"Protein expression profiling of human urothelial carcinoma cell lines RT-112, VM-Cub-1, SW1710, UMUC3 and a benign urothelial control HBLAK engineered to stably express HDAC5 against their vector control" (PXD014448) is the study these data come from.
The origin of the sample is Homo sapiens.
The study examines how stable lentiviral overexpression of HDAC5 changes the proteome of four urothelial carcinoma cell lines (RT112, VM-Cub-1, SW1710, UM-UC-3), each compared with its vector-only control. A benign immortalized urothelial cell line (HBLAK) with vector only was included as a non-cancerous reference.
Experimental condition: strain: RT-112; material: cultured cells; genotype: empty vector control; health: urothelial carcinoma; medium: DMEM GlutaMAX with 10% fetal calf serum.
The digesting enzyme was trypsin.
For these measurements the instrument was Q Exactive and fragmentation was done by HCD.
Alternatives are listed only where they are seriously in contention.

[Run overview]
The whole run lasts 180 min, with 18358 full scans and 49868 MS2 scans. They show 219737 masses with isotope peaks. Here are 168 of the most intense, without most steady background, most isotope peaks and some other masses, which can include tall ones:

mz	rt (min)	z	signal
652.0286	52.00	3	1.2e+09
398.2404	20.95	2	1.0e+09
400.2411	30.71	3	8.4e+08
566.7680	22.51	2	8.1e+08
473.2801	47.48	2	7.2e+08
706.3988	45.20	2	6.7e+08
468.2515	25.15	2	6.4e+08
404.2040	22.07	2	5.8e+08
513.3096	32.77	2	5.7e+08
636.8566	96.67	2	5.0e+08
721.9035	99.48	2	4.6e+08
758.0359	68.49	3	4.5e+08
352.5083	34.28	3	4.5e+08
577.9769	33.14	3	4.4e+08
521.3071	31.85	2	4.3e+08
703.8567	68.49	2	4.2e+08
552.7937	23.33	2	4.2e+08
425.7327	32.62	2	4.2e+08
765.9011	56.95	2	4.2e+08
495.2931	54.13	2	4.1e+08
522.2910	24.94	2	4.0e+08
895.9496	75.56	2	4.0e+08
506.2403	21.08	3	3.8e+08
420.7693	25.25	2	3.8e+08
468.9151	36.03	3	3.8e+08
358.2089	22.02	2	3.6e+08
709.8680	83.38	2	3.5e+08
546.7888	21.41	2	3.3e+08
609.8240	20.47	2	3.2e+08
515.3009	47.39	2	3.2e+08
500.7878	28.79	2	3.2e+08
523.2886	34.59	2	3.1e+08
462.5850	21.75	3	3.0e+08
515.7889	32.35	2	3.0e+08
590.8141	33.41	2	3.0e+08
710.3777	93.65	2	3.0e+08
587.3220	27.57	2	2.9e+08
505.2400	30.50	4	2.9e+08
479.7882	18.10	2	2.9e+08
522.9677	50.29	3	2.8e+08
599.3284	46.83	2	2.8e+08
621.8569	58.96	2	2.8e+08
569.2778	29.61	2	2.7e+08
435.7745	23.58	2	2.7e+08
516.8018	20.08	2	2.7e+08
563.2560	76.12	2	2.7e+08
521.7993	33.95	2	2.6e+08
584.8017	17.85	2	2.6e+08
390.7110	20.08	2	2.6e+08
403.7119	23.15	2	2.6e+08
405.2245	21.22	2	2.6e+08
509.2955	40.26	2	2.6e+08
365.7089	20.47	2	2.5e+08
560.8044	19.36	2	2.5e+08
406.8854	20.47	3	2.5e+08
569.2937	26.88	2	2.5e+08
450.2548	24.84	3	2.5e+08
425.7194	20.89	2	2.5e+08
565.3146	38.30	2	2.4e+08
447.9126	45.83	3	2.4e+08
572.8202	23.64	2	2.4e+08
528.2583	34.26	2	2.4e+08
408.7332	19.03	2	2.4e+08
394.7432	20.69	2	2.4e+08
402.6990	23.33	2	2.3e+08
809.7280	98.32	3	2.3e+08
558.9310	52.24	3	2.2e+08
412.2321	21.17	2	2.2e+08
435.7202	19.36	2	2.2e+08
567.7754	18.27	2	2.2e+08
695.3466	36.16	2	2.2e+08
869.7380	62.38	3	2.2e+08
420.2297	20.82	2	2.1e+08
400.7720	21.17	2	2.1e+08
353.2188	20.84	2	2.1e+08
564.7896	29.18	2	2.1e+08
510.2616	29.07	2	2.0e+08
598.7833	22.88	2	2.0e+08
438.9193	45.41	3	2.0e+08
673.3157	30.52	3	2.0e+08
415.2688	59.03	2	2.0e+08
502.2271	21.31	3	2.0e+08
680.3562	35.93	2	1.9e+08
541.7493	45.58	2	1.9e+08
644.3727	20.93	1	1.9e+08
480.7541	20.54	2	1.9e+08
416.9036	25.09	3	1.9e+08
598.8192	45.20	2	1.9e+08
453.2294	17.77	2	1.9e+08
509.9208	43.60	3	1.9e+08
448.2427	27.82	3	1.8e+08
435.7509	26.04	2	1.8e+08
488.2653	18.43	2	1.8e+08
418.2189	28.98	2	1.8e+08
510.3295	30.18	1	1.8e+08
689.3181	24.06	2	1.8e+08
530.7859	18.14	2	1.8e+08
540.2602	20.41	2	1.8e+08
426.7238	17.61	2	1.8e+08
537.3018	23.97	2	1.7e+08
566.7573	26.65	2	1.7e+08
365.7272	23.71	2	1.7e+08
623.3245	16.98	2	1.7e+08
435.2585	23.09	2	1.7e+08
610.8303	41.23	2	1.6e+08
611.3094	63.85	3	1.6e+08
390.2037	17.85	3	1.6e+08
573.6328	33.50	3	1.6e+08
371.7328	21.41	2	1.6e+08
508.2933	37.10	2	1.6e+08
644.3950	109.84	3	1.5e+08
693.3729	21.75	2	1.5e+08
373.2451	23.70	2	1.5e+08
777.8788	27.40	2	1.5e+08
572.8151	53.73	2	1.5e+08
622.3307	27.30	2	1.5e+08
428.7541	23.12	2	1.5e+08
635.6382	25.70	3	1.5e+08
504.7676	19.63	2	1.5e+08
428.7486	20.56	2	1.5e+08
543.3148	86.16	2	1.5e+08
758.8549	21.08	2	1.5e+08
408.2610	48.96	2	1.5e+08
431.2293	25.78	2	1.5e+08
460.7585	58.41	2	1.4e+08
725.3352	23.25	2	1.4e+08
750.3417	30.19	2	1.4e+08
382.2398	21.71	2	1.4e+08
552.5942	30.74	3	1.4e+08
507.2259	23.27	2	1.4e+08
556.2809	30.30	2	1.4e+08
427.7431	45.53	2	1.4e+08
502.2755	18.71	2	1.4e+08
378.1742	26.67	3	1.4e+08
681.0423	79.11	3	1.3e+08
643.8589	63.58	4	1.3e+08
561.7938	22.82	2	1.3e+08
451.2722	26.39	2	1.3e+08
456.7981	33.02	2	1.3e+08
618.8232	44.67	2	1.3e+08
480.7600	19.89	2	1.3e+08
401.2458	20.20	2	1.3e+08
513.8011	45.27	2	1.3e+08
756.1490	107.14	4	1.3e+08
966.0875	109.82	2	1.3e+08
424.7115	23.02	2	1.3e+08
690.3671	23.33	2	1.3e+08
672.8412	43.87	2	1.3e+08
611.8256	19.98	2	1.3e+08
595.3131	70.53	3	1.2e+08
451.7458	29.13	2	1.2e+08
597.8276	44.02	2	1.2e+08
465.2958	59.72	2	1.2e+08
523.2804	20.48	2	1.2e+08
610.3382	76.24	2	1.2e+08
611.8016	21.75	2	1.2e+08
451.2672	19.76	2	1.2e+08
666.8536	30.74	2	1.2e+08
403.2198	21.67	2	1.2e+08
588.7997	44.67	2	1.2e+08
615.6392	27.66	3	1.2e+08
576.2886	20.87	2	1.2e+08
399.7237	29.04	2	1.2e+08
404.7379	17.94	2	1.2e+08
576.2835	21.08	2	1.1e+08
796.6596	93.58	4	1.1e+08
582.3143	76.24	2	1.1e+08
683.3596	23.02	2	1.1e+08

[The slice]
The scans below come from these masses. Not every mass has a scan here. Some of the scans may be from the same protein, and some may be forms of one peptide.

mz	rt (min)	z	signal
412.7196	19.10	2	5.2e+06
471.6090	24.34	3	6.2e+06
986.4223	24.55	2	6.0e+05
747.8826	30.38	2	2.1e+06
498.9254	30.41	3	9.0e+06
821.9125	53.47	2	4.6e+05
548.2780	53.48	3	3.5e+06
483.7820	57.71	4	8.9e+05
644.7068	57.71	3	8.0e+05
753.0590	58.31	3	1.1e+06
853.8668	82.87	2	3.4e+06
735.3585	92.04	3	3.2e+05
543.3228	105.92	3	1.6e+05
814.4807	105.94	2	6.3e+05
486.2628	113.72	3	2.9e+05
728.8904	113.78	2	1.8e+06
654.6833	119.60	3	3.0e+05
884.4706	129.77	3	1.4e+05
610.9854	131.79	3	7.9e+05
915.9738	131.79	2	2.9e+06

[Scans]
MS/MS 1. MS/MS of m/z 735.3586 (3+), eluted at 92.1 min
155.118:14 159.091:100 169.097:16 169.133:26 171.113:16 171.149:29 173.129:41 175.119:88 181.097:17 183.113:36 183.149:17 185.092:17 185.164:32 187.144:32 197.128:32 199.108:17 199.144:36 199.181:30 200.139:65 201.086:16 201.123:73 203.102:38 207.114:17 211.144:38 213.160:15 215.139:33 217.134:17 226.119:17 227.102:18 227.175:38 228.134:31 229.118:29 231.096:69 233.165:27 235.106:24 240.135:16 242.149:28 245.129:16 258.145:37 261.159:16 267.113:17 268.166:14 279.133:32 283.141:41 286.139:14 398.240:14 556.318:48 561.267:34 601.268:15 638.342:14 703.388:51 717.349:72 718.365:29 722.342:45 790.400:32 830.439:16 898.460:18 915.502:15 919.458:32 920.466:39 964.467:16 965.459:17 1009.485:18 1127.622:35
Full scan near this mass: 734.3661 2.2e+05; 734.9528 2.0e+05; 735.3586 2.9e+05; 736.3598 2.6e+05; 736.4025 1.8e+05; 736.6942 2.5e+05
Explained peaks: 175.119 [y1], 183.149 [a2], 211.144 [b2], 561.267 [y4], 717.349 [y6], 830.439 [y7]
Leading candidate: IPETSLDC(cam)LENTLGVEEQR picked at isotope +1 (0.80)
Source protein: Dynamin-binding protein (DNMBP, Q6XZF7), if the peptide is right

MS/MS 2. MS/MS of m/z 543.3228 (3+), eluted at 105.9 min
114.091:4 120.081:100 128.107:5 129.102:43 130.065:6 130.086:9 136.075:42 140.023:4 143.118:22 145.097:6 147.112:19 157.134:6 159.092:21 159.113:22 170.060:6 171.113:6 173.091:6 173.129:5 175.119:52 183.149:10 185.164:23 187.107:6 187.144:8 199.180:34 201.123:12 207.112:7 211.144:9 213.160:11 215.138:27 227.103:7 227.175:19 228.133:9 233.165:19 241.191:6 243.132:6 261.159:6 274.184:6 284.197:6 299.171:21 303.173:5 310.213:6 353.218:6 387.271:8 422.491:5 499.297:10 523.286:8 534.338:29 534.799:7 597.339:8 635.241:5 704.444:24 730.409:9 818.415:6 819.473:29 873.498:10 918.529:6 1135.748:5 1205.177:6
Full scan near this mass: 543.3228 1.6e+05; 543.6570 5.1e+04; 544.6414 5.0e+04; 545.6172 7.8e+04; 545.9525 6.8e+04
Explained peaks: 120.081 [imm F], 175.119 [y1], 199.180 [a2], 227.175 [b2], 274.184 [y2], 284.197 [b3], 299.171 [internal-IGQ], 387.271 [y3], 523.286 [b5-NH3], 534.338 [y4], 597.339 [b6], 704.444 [y6], 819.473 [y7], 918.529 [y8]
Leading candidate: LIGQQGLVDGLFLVR (0.99)
Source protein: Growth factor receptor-bound protein 7 (GRB7, Q14451)

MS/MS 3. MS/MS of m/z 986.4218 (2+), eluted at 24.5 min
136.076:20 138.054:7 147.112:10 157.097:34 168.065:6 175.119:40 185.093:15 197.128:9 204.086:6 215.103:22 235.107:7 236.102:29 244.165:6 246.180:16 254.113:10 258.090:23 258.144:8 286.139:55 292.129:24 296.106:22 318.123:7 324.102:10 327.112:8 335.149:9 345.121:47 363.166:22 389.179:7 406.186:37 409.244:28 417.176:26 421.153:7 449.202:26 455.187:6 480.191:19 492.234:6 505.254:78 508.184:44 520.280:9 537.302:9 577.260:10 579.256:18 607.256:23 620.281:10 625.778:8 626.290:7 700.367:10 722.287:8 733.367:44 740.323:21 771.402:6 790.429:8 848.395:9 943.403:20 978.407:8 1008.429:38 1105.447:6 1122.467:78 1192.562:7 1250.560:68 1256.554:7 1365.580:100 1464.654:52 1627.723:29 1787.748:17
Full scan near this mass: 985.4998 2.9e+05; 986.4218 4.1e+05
Explained peaks: 136.076 [imm Y], 157.097 [a2], 175.119 [y1], 185.093 [b2], 215.103 [internal-VD], 258.090 [internal-PC(cam)], 286.139 [internal-DVA], 296.106 [internal-C(cam)Y-CO], 318.123 [y2-NH3], 324.102 [internal-C(cam)Y], 327.112 [b3-H2O], 335.149 [y2], 345.121 [b3], 406.186 [y3], 421.153 [internal-PC(cam)Y], 480.191 [a4], 505.254 [y4], 508.184 [b4], 579.256 [a5], 607.256 [b5], 620.281 [y5], 625.778 [y10(2+)], 722.287 [b6], 733.367 [y6], 848.395 [y7], 1008.429 [y8], 1105.447 [y9-NH3], 1122.467 [y9], 1250.560 [y10], 1365.580 [y11], 1464.654 [y12], 1627.723 [y13], 1787.748 [y14]
Leading candidate: SPC(cam)YVDKNC(cam)DLDVAC(cam)R (0.99)
Source protein: Aldehyde dehydrogenase, dimeric NADP-preferring (ALDH3A1, P30838)

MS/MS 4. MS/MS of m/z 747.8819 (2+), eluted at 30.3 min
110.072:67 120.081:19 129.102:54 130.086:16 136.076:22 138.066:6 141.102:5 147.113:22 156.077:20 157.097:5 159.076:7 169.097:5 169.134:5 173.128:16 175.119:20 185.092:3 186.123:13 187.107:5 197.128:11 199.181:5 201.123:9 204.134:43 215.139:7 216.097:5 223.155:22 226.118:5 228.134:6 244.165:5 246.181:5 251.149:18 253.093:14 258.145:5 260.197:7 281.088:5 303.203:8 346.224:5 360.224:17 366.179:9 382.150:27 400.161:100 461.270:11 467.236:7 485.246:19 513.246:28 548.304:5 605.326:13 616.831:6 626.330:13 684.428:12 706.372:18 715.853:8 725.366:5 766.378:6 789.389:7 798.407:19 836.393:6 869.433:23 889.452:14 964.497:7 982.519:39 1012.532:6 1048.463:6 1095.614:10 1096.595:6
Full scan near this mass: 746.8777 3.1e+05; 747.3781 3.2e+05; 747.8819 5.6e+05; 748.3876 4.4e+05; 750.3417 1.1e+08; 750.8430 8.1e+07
Explained peaks: 110.072 [imm H], 120.081 [imm F], 129.102 [y1-H2O], 130.086 [y1-NH3], 136.076 [imm Y], 147.113 [y1], 157.097 [internal-GV], 159.076 [internal-TG], 186.123 [y2-H2O], 187.107 [y2-NH3], 204.134 [y2], 223.155 [internal-HI-CO], 251.149 [internal-HI], 253.093 [internal-DH], 258.145 [internal-TGV], 303.203 [y3], 360.224 [y4], 366.179 [internal-DHI], 382.150 [b3-H2O], 400.161 [b3], 461.270 [y5], 513.246 [b4], 548.304 [y6], 605.326 [y7], 616.831 [y12(2+)], 626.330 [b5], 706.372 [y8], 789.389 [b6], 869.433 [y9], 982.519 [y10]
Leading candidate: FDHILYTGSTGVGK (0.99)
Source protein: Aldehyde dehydrogenase, dimeric NADP-preferring (ALDH3A1, P30838)

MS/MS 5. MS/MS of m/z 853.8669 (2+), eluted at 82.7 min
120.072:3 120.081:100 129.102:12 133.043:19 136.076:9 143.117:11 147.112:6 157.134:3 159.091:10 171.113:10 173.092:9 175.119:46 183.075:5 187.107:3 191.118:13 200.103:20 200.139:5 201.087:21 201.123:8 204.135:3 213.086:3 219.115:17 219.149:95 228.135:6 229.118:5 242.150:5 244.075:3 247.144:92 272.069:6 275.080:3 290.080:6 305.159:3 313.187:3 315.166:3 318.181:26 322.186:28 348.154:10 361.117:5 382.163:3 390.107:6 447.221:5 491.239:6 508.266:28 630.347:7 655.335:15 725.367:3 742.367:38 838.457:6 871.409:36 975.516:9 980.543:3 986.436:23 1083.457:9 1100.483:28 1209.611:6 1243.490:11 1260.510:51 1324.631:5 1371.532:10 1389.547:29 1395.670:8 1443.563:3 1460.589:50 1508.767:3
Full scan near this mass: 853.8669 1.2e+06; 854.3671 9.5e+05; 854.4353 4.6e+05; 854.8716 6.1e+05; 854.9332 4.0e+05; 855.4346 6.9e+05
Explained peaks: 120.081 [imm F], 133.043 [imm C(cam)], 159.091 [imm W], 173.092 [internal-AE-CO], 175.119 [y1], 183.075 [internal-AE-H2O], 201.087 [internal-AE], 219.149 [a2], 247.144 [b2], 272.069 [internal-EC(cam)-H2O], 275.080 [internal-C(cam)N], 290.080 [internal-EC(cam)], 305.159 [y2-NH3], 318.181 [b3], 322.186 [y2], 348.154 [internal-FAE], 361.117 [internal-AEC(cam)], 390.107 [internal-C(cam)ND], 447.221 [b4], 491.239 [y3-NH3], 508.266 [y3], 655.335 [y4], 742.367 [y5], 871.409 [y6], 986.436 [y7], 1083.457 [y8-NH3], 1100.483 [y8], 1243.490 [y9-NH3], 1260.510 [y9], 1371.532 [y10-H2O], 1389.547 [y10], 1443.563 [y11-NH3], 1460.589 [y11]
Leading candidate: VFAEC(cam)NDESFWFR (0.99)
Source protein: OCIA domain-containing protein 1 (OCIAD1, Q9NX40)

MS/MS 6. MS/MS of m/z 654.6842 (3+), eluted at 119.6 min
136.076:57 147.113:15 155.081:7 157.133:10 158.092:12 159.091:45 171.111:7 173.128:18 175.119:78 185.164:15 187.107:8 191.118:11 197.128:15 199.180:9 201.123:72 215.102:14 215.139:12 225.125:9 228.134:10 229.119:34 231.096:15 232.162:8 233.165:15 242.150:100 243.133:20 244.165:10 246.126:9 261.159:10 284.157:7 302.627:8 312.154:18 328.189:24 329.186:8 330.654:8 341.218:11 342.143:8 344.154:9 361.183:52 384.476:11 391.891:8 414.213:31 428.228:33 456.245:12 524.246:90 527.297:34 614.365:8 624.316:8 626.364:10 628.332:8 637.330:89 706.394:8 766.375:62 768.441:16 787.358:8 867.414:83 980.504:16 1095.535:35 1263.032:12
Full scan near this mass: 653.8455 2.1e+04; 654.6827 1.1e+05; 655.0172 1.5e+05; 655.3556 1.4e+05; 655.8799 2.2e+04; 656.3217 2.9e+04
Explained peaks: 136.076 [imm Y], 158.092 [y1-NH3], 159.091 [imm W], 175.119 [y1], 187.107 [internal-VD-CO], 197.128 [internal-LT-H2O], 201.123 [internal-DL-CO], 215.102 [internal-VD], 215.139 [internal-LT], 225.125 [b2-NH3], 228.134 [internal-VQ], 229.119 [internal-DL], 231.096 [internal-TE], 242.150 [b2], 243.133 [internal-EI], 328.189 [internal-LVD], 341.218 [internal-VQL], 344.154 [y3-NH3], 361.183 [y3], 414.213 [internal-QWV], 428.228 [b3], 456.245 [internal-QLVD], 524.246 [y4], 527.297 [b4], 637.330 [y5], 766.375 [y6], 768.441 [b6], 867.414 [y7], 980.504 [y8], 1095.535 [y9]
Leading candidate: LQWVQLVDLTEIYGER (0.99)
Source protein: General transcription factor 3C polypeptide 4 (GTF3C4, Q9UKN8)

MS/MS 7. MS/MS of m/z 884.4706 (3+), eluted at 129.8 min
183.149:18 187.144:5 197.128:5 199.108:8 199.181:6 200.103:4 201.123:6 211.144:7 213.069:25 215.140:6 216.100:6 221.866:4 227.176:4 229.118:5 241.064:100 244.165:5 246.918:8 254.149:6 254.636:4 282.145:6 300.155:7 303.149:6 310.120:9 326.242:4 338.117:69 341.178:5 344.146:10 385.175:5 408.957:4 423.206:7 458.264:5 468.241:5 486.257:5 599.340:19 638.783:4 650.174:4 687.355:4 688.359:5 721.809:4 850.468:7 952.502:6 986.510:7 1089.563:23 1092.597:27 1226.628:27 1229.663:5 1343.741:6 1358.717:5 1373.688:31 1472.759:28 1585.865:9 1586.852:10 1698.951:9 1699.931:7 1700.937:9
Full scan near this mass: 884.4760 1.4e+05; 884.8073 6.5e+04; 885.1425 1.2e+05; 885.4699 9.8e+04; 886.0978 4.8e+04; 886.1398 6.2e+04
Explained peaks: 282.145 [internal-PTT-H2O], 300.155 [internal-PTT], 326.242 [internal-VII], 486.257 [internal-PTTSV], 599.340 [internal-PTTSVI], 687.355 [y11(2+)], 1089.563 [y9], 1092.597 [y19(2+)], 1226.628 [y10], 1373.688 [y11], 1472.759 [y12], 1585.865 [y13], 1698.951 [y14]
Leading candidate: C(cam)PPLPTTSVIIVFHNEAWSTLLR (0.90)
Source protein: Polypeptide N-acetylgalactosaminyltransferase 3 (GALNT3, Q14435)

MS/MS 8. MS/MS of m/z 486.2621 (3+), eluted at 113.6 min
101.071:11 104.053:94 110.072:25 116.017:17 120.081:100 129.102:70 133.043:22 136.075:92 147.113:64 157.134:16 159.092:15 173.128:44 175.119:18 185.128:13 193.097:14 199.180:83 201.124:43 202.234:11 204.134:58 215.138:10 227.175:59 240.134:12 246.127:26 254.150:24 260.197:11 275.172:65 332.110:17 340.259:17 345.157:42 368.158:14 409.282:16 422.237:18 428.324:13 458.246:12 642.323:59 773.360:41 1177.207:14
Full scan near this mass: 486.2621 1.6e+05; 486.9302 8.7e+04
Explained peaks: 104.053 [imm M], 120.081 [imm F], 129.102 [y1-H2O], 133.043 [imm C(cam)], 136.075 [imm Y], 147.113 [y1], 157.134 [internal-LA-CO], 185.128 [internal-LA], 199.180 [a2], 204.134 [y2], 227.175 [b2], 275.172 [y3], 340.259 [b3], 345.157 [internal-LAC(cam)], 368.158 [internal-GYF], 422.237 [y4], 642.323 [y6], 773.360 [y7]
Leading candidate: LILAC(cam)IMGYFAGK (0.99)
Source protein: OCIA domain-containing protein 1 (OCIAD1, Q9NX40)

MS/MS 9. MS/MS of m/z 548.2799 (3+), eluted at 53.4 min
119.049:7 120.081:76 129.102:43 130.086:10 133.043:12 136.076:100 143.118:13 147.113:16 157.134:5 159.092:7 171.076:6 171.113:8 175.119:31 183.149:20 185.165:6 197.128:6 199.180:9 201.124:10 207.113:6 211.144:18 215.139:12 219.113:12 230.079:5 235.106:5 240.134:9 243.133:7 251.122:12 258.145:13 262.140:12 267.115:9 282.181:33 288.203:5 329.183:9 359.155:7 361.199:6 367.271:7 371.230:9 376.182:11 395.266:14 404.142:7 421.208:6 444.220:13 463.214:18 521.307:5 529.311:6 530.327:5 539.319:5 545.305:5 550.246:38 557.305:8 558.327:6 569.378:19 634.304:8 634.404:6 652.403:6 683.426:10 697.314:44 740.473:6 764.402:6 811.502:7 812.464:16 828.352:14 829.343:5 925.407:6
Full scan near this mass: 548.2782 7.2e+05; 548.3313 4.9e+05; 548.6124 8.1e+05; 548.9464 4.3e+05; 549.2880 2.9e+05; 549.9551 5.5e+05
Explained peaks: 120.081 [imm F], 129.102 [y1-H2O], 130.086 [y1-NH3], 136.076 [imm Y], 147.113 [y1], 183.149 [internal-PL-CO], 207.113 [internal-FS-CO], 211.144 [internal-PL], 230.079 [internal-ND], 235.106 [internal-FS], 240.134 [b2-H2O], 258.145 [b2], 262.140 [y2], 267.115 [y5-NH3(2+)], 282.181 [internal-PLA], 359.155 [y3-NH3], 376.182 [y3], 395.266 [internal-PLAL], 404.142 [internal-SSND], 463.214 [y4], 521.307 [b5-H2O], 539.319 [b5], 550.246 [y5], 558.327 [internal-PLALY], 652.403 [b6], 697.314 [y6], 828.352 [y7]
Leading candidate: EKPLALYMFSSNDK (0.90)
Source protein: Aldehyde dehydrogenase, dimeric NADP-preferring (ALDH3A1, P30838)

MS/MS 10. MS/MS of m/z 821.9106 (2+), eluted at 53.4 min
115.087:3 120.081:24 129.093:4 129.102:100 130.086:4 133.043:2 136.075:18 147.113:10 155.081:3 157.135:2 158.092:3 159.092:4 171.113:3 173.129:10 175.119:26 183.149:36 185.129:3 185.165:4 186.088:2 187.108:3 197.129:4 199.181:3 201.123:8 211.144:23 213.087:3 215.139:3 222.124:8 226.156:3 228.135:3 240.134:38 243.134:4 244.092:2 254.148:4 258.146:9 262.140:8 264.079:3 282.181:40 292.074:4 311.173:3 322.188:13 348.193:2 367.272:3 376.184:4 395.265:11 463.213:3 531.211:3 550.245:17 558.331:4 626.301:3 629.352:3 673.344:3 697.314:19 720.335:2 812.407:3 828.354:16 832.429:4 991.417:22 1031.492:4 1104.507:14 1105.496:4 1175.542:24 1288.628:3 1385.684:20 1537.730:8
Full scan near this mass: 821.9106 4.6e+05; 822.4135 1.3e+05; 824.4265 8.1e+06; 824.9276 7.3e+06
Same neutral mass as scan 9, at another charge and at about the same time. Recurring here: scan 9's b2, y1, y2, y3, y4, y5, y6 and y7.
Explained peaks: 120.081 [imm F], 129.102 [y1-H2O], 130.086 [y1-NH3], 136.075 [imm Y], 147.113 [y1], 240.134 [b2-H2O], 258.146 [b2], 262.140 [y2], 282.181 [internal-PLA], 348.193 [internal-ALY], 376.184 [y3], 395.265 [internal-PLAL], 463.213 [y4], 550.245 [y5], 558.331 [internal-PLALY], 697.314 [y6], 828.354 [y7], 991.417 [y8], 1104.507 [y9], 1175.542 [y10], 1288.628 [y11], 1385.684 [y12]
Leading candidate: EKPLALYMFSSNDK (0.99)
Source protein: Aldehyde dehydrogenase, dimeric NADP-preferring (ALDH3A1, P30838)

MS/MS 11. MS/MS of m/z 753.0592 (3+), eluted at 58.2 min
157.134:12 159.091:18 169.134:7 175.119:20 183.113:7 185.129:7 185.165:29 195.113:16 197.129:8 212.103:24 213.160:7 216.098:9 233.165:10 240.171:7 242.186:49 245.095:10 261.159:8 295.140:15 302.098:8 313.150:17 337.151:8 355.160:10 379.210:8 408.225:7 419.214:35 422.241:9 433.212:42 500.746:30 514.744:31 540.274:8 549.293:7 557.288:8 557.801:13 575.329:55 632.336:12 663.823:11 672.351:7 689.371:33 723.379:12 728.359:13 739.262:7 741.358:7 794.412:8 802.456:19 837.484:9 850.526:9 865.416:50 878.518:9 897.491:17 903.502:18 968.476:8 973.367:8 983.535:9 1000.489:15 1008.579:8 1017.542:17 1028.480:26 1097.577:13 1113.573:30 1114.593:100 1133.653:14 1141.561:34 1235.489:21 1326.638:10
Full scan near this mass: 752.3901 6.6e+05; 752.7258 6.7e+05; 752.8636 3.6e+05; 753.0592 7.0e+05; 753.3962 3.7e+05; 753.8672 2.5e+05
Explained peaks: none made
Leading candidate: no reliable match

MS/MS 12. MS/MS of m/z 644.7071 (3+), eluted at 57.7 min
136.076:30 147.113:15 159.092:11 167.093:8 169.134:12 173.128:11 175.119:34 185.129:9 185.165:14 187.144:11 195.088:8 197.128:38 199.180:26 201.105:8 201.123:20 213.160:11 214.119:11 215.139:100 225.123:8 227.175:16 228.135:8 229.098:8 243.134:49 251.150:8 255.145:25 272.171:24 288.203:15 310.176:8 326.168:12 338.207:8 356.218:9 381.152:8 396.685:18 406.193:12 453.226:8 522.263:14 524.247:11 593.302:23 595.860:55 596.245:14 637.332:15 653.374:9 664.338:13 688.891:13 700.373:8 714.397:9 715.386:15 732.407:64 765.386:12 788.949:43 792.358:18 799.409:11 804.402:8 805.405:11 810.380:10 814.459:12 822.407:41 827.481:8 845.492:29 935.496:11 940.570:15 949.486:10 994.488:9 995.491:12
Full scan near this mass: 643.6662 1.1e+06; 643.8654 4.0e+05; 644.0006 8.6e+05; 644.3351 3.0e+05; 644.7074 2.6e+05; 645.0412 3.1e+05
Explained peaks: 173.128 [internal-LS-CO], 175.119 [y1], 185.129 [internal-IA], 199.180 [internal-IL-CO], 201.123 [internal-LS], 215.139 [a2], 225.123 [b2-H2O], 227.175 [internal-IL], 243.134 [b2], 251.150 [internal-HI], 255.145 [y2-NH3], 272.171 [y2], 338.207 [b3-H2O], 356.218 [b3], 595.860 [y11(2+)], 653.374 [y12(2+)], 688.891 [y13(2+)], 714.397 [y7], 732.407 [y14(2+)], 788.949 [y15(2+)], 827.481 [y8], 845.492 [y16(2+)], 940.570 [y9]
Leading candidate: EILLSADHIIIATGGRPR (0.99)
Source protein: Thioredoxin reductase 2, mitochondrial (TXNRD2, Q9NNW7)
Looks chimeric with: GHDASQITLALGTAASYPR (3+, m/z 643.67): 195.088 [b2], 381.152 [b4], 522.263 [y4], 593.302 [y5], 596.245 [b6], 664.338 [y6], 765.386 [y7], 822.407 [y8], 935.496 [y9], 994.488 [b10]

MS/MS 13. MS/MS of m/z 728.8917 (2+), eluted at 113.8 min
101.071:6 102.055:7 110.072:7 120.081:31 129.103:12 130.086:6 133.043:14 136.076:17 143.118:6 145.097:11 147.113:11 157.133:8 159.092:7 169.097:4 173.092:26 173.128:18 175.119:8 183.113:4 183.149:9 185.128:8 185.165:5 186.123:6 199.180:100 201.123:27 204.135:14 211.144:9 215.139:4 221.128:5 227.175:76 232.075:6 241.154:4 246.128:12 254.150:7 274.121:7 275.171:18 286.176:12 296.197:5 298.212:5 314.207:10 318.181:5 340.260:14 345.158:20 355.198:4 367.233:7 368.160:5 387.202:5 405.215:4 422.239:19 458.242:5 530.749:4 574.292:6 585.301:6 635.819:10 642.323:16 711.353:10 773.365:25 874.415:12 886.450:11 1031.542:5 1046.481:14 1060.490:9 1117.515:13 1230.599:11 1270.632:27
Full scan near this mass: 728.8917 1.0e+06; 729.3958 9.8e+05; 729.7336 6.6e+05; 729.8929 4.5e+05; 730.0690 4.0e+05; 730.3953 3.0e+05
The same neutral mass as scan 8, in a different charge state and at about the same time. Recurring here: scan 8's b2, b3, y1, y2, y3, y4, y6 and y7.
Explained peaks: 120.081 [imm F], 129.103 [y1-H2O], 130.086 [y1-NH3], 133.043 [imm C(cam)], 136.076 [imm Y], 147.113 [y1], 157.133 [internal-LA-CO], 185.128 [internal-LA], 186.123 [y2-H2O], 199.180 [a2], 204.135 [y2], 227.175 [b2], 232.075 [internal-AC(cam)], 246.128 [internal-C(cam)I-CO], 274.121 [internal-C(cam)I], 275.171 [y3], 298.212 [internal-ILA], 340.260 [b3], 345.158 [internal-LAC(cam)], 368.160 [internal-GYF], 405.215 [y4-NH3], 422.239 [y4], 458.242 [internal-ILAC(cam)], 585.301 [y5], 642.323 [y6], 773.365 [y7], 886.450 [y8], 1046.481 [y9], 1117.515 [y10], 1230.599 [y11]
Leading candidate: LILAC(cam)IMGYFAGK (0.99)
Source protein: OCIA domain-containing protein 1 (OCIAD1, Q9NX40)

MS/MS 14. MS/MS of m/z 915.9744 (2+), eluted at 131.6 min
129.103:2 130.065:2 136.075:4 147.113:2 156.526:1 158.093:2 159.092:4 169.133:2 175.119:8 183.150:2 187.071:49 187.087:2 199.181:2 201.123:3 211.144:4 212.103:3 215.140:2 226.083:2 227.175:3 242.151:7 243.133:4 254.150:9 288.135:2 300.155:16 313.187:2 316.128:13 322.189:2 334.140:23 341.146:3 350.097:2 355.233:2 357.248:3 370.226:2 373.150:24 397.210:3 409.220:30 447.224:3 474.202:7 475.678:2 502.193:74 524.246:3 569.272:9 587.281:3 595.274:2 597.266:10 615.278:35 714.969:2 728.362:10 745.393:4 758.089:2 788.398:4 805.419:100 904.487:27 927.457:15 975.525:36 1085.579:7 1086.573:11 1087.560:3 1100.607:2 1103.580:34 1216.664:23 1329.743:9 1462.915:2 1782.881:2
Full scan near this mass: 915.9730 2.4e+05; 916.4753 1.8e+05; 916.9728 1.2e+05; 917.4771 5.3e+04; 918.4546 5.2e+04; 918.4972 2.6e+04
Explained peaks: 158.093 [y1-NH3], 175.119 [y1], 183.150 [internal-PL-CO], 187.071 [internal-GE], 199.181 [internal-LL-CO], 211.144 [internal-PL], 215.140 [internal-EL-CO], 227.175 [internal-LL], 242.151 [internal-LQ], 243.133 [internal-EL], 288.135 [a3], 300.155 [internal-GEL], 313.187 [internal-LQA], 316.128 [b3], 322.189 [y2], 334.140 [internal-FGE], 355.233 [internal-LLQ], 373.150 [b4], 397.210 [internal-PLAD], 409.220 [y3], 447.224 [internal-FGEL], 502.193 [b5], 524.246 [y4], 587.281 [a6], 597.266 [b6-H2O], 615.278 [b6], 728.362 [b7], 788.398 [y7-NH3], 805.419 [y7], 904.487 [y8], 927.457 [b9], 975.525 [y9], 1085.579 [y10-H2O], 1103.580 [y10], 1216.664 [y11], 1329.743 [y12]
Leading candidate: (pyro)-QGFGELLQAVPLADSFR (0.99)
Source protein: DNA repair nuclease/redox regulator APEX1 (APEX1, P27695)

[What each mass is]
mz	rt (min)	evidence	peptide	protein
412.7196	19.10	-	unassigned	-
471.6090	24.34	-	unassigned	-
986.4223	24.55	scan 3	SPC(cam)YVDKNC(cam)DLDVAC(cam)R	ALDH3A1
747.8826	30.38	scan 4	FDHILYTGSTGVGK	ALDH3A1
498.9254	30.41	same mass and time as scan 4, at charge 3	FDHILYTGSTGVGK	ALDH3A1
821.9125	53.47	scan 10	EKPLALYMFSSNDK	ALDH3A1
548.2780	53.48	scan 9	EKPLALYMFSSNDK	ALDH3A1
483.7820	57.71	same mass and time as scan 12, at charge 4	EILLSADHIIIATGGRPR	TXNRD2
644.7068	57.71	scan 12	EILLSADHIIIATGGRPR	TXNRD2
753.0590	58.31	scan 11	unassigned	-
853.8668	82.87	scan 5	VFAEC(cam)NDESFWFR	OCIAD1
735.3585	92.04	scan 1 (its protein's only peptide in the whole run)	IPETSLDC(cam)LENTLGVEEQR picked at isotope +1 (uncertain)	DNMBP, if the peptide is right (rests on one peptide)
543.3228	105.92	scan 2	LIGQQGLVDGLFLVR	GRB7
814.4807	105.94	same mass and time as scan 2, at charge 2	LIGQQGLVDGLFLVR	GRB7
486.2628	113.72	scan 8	LILAC(cam)IMGYFAGK	OCIAD1
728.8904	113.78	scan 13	LILAC(cam)IMGYFAGK	OCIAD1
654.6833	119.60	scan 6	LQWVQLVDLTEIYGER	GTF3C4
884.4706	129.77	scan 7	C(cam)PPLPTTSVIIVFHNEAWSTLLR	GALNT3
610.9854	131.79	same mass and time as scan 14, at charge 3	(pyro)-QGFGELLQAVPLADSFR	APEX1
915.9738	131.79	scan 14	(pyro)-QGFGELLQAVPLADSFR	APEX1

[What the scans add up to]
- Scans 3, 4, 9 and 10: 3 peptides of Aldehyde dehydrogenase, dimeric NADP-preferring (ALDH3A1, P30838). These scans cover residues 181-194, 215-230 and 359-372 of its 453 residues.
- Scans 5, 8 and 13: 2 peptides of OCIA domain-containing protein 1 (OCIAD1, Q9NX40). These scans cover residues 34-46 and 79-91 of its 245 residues.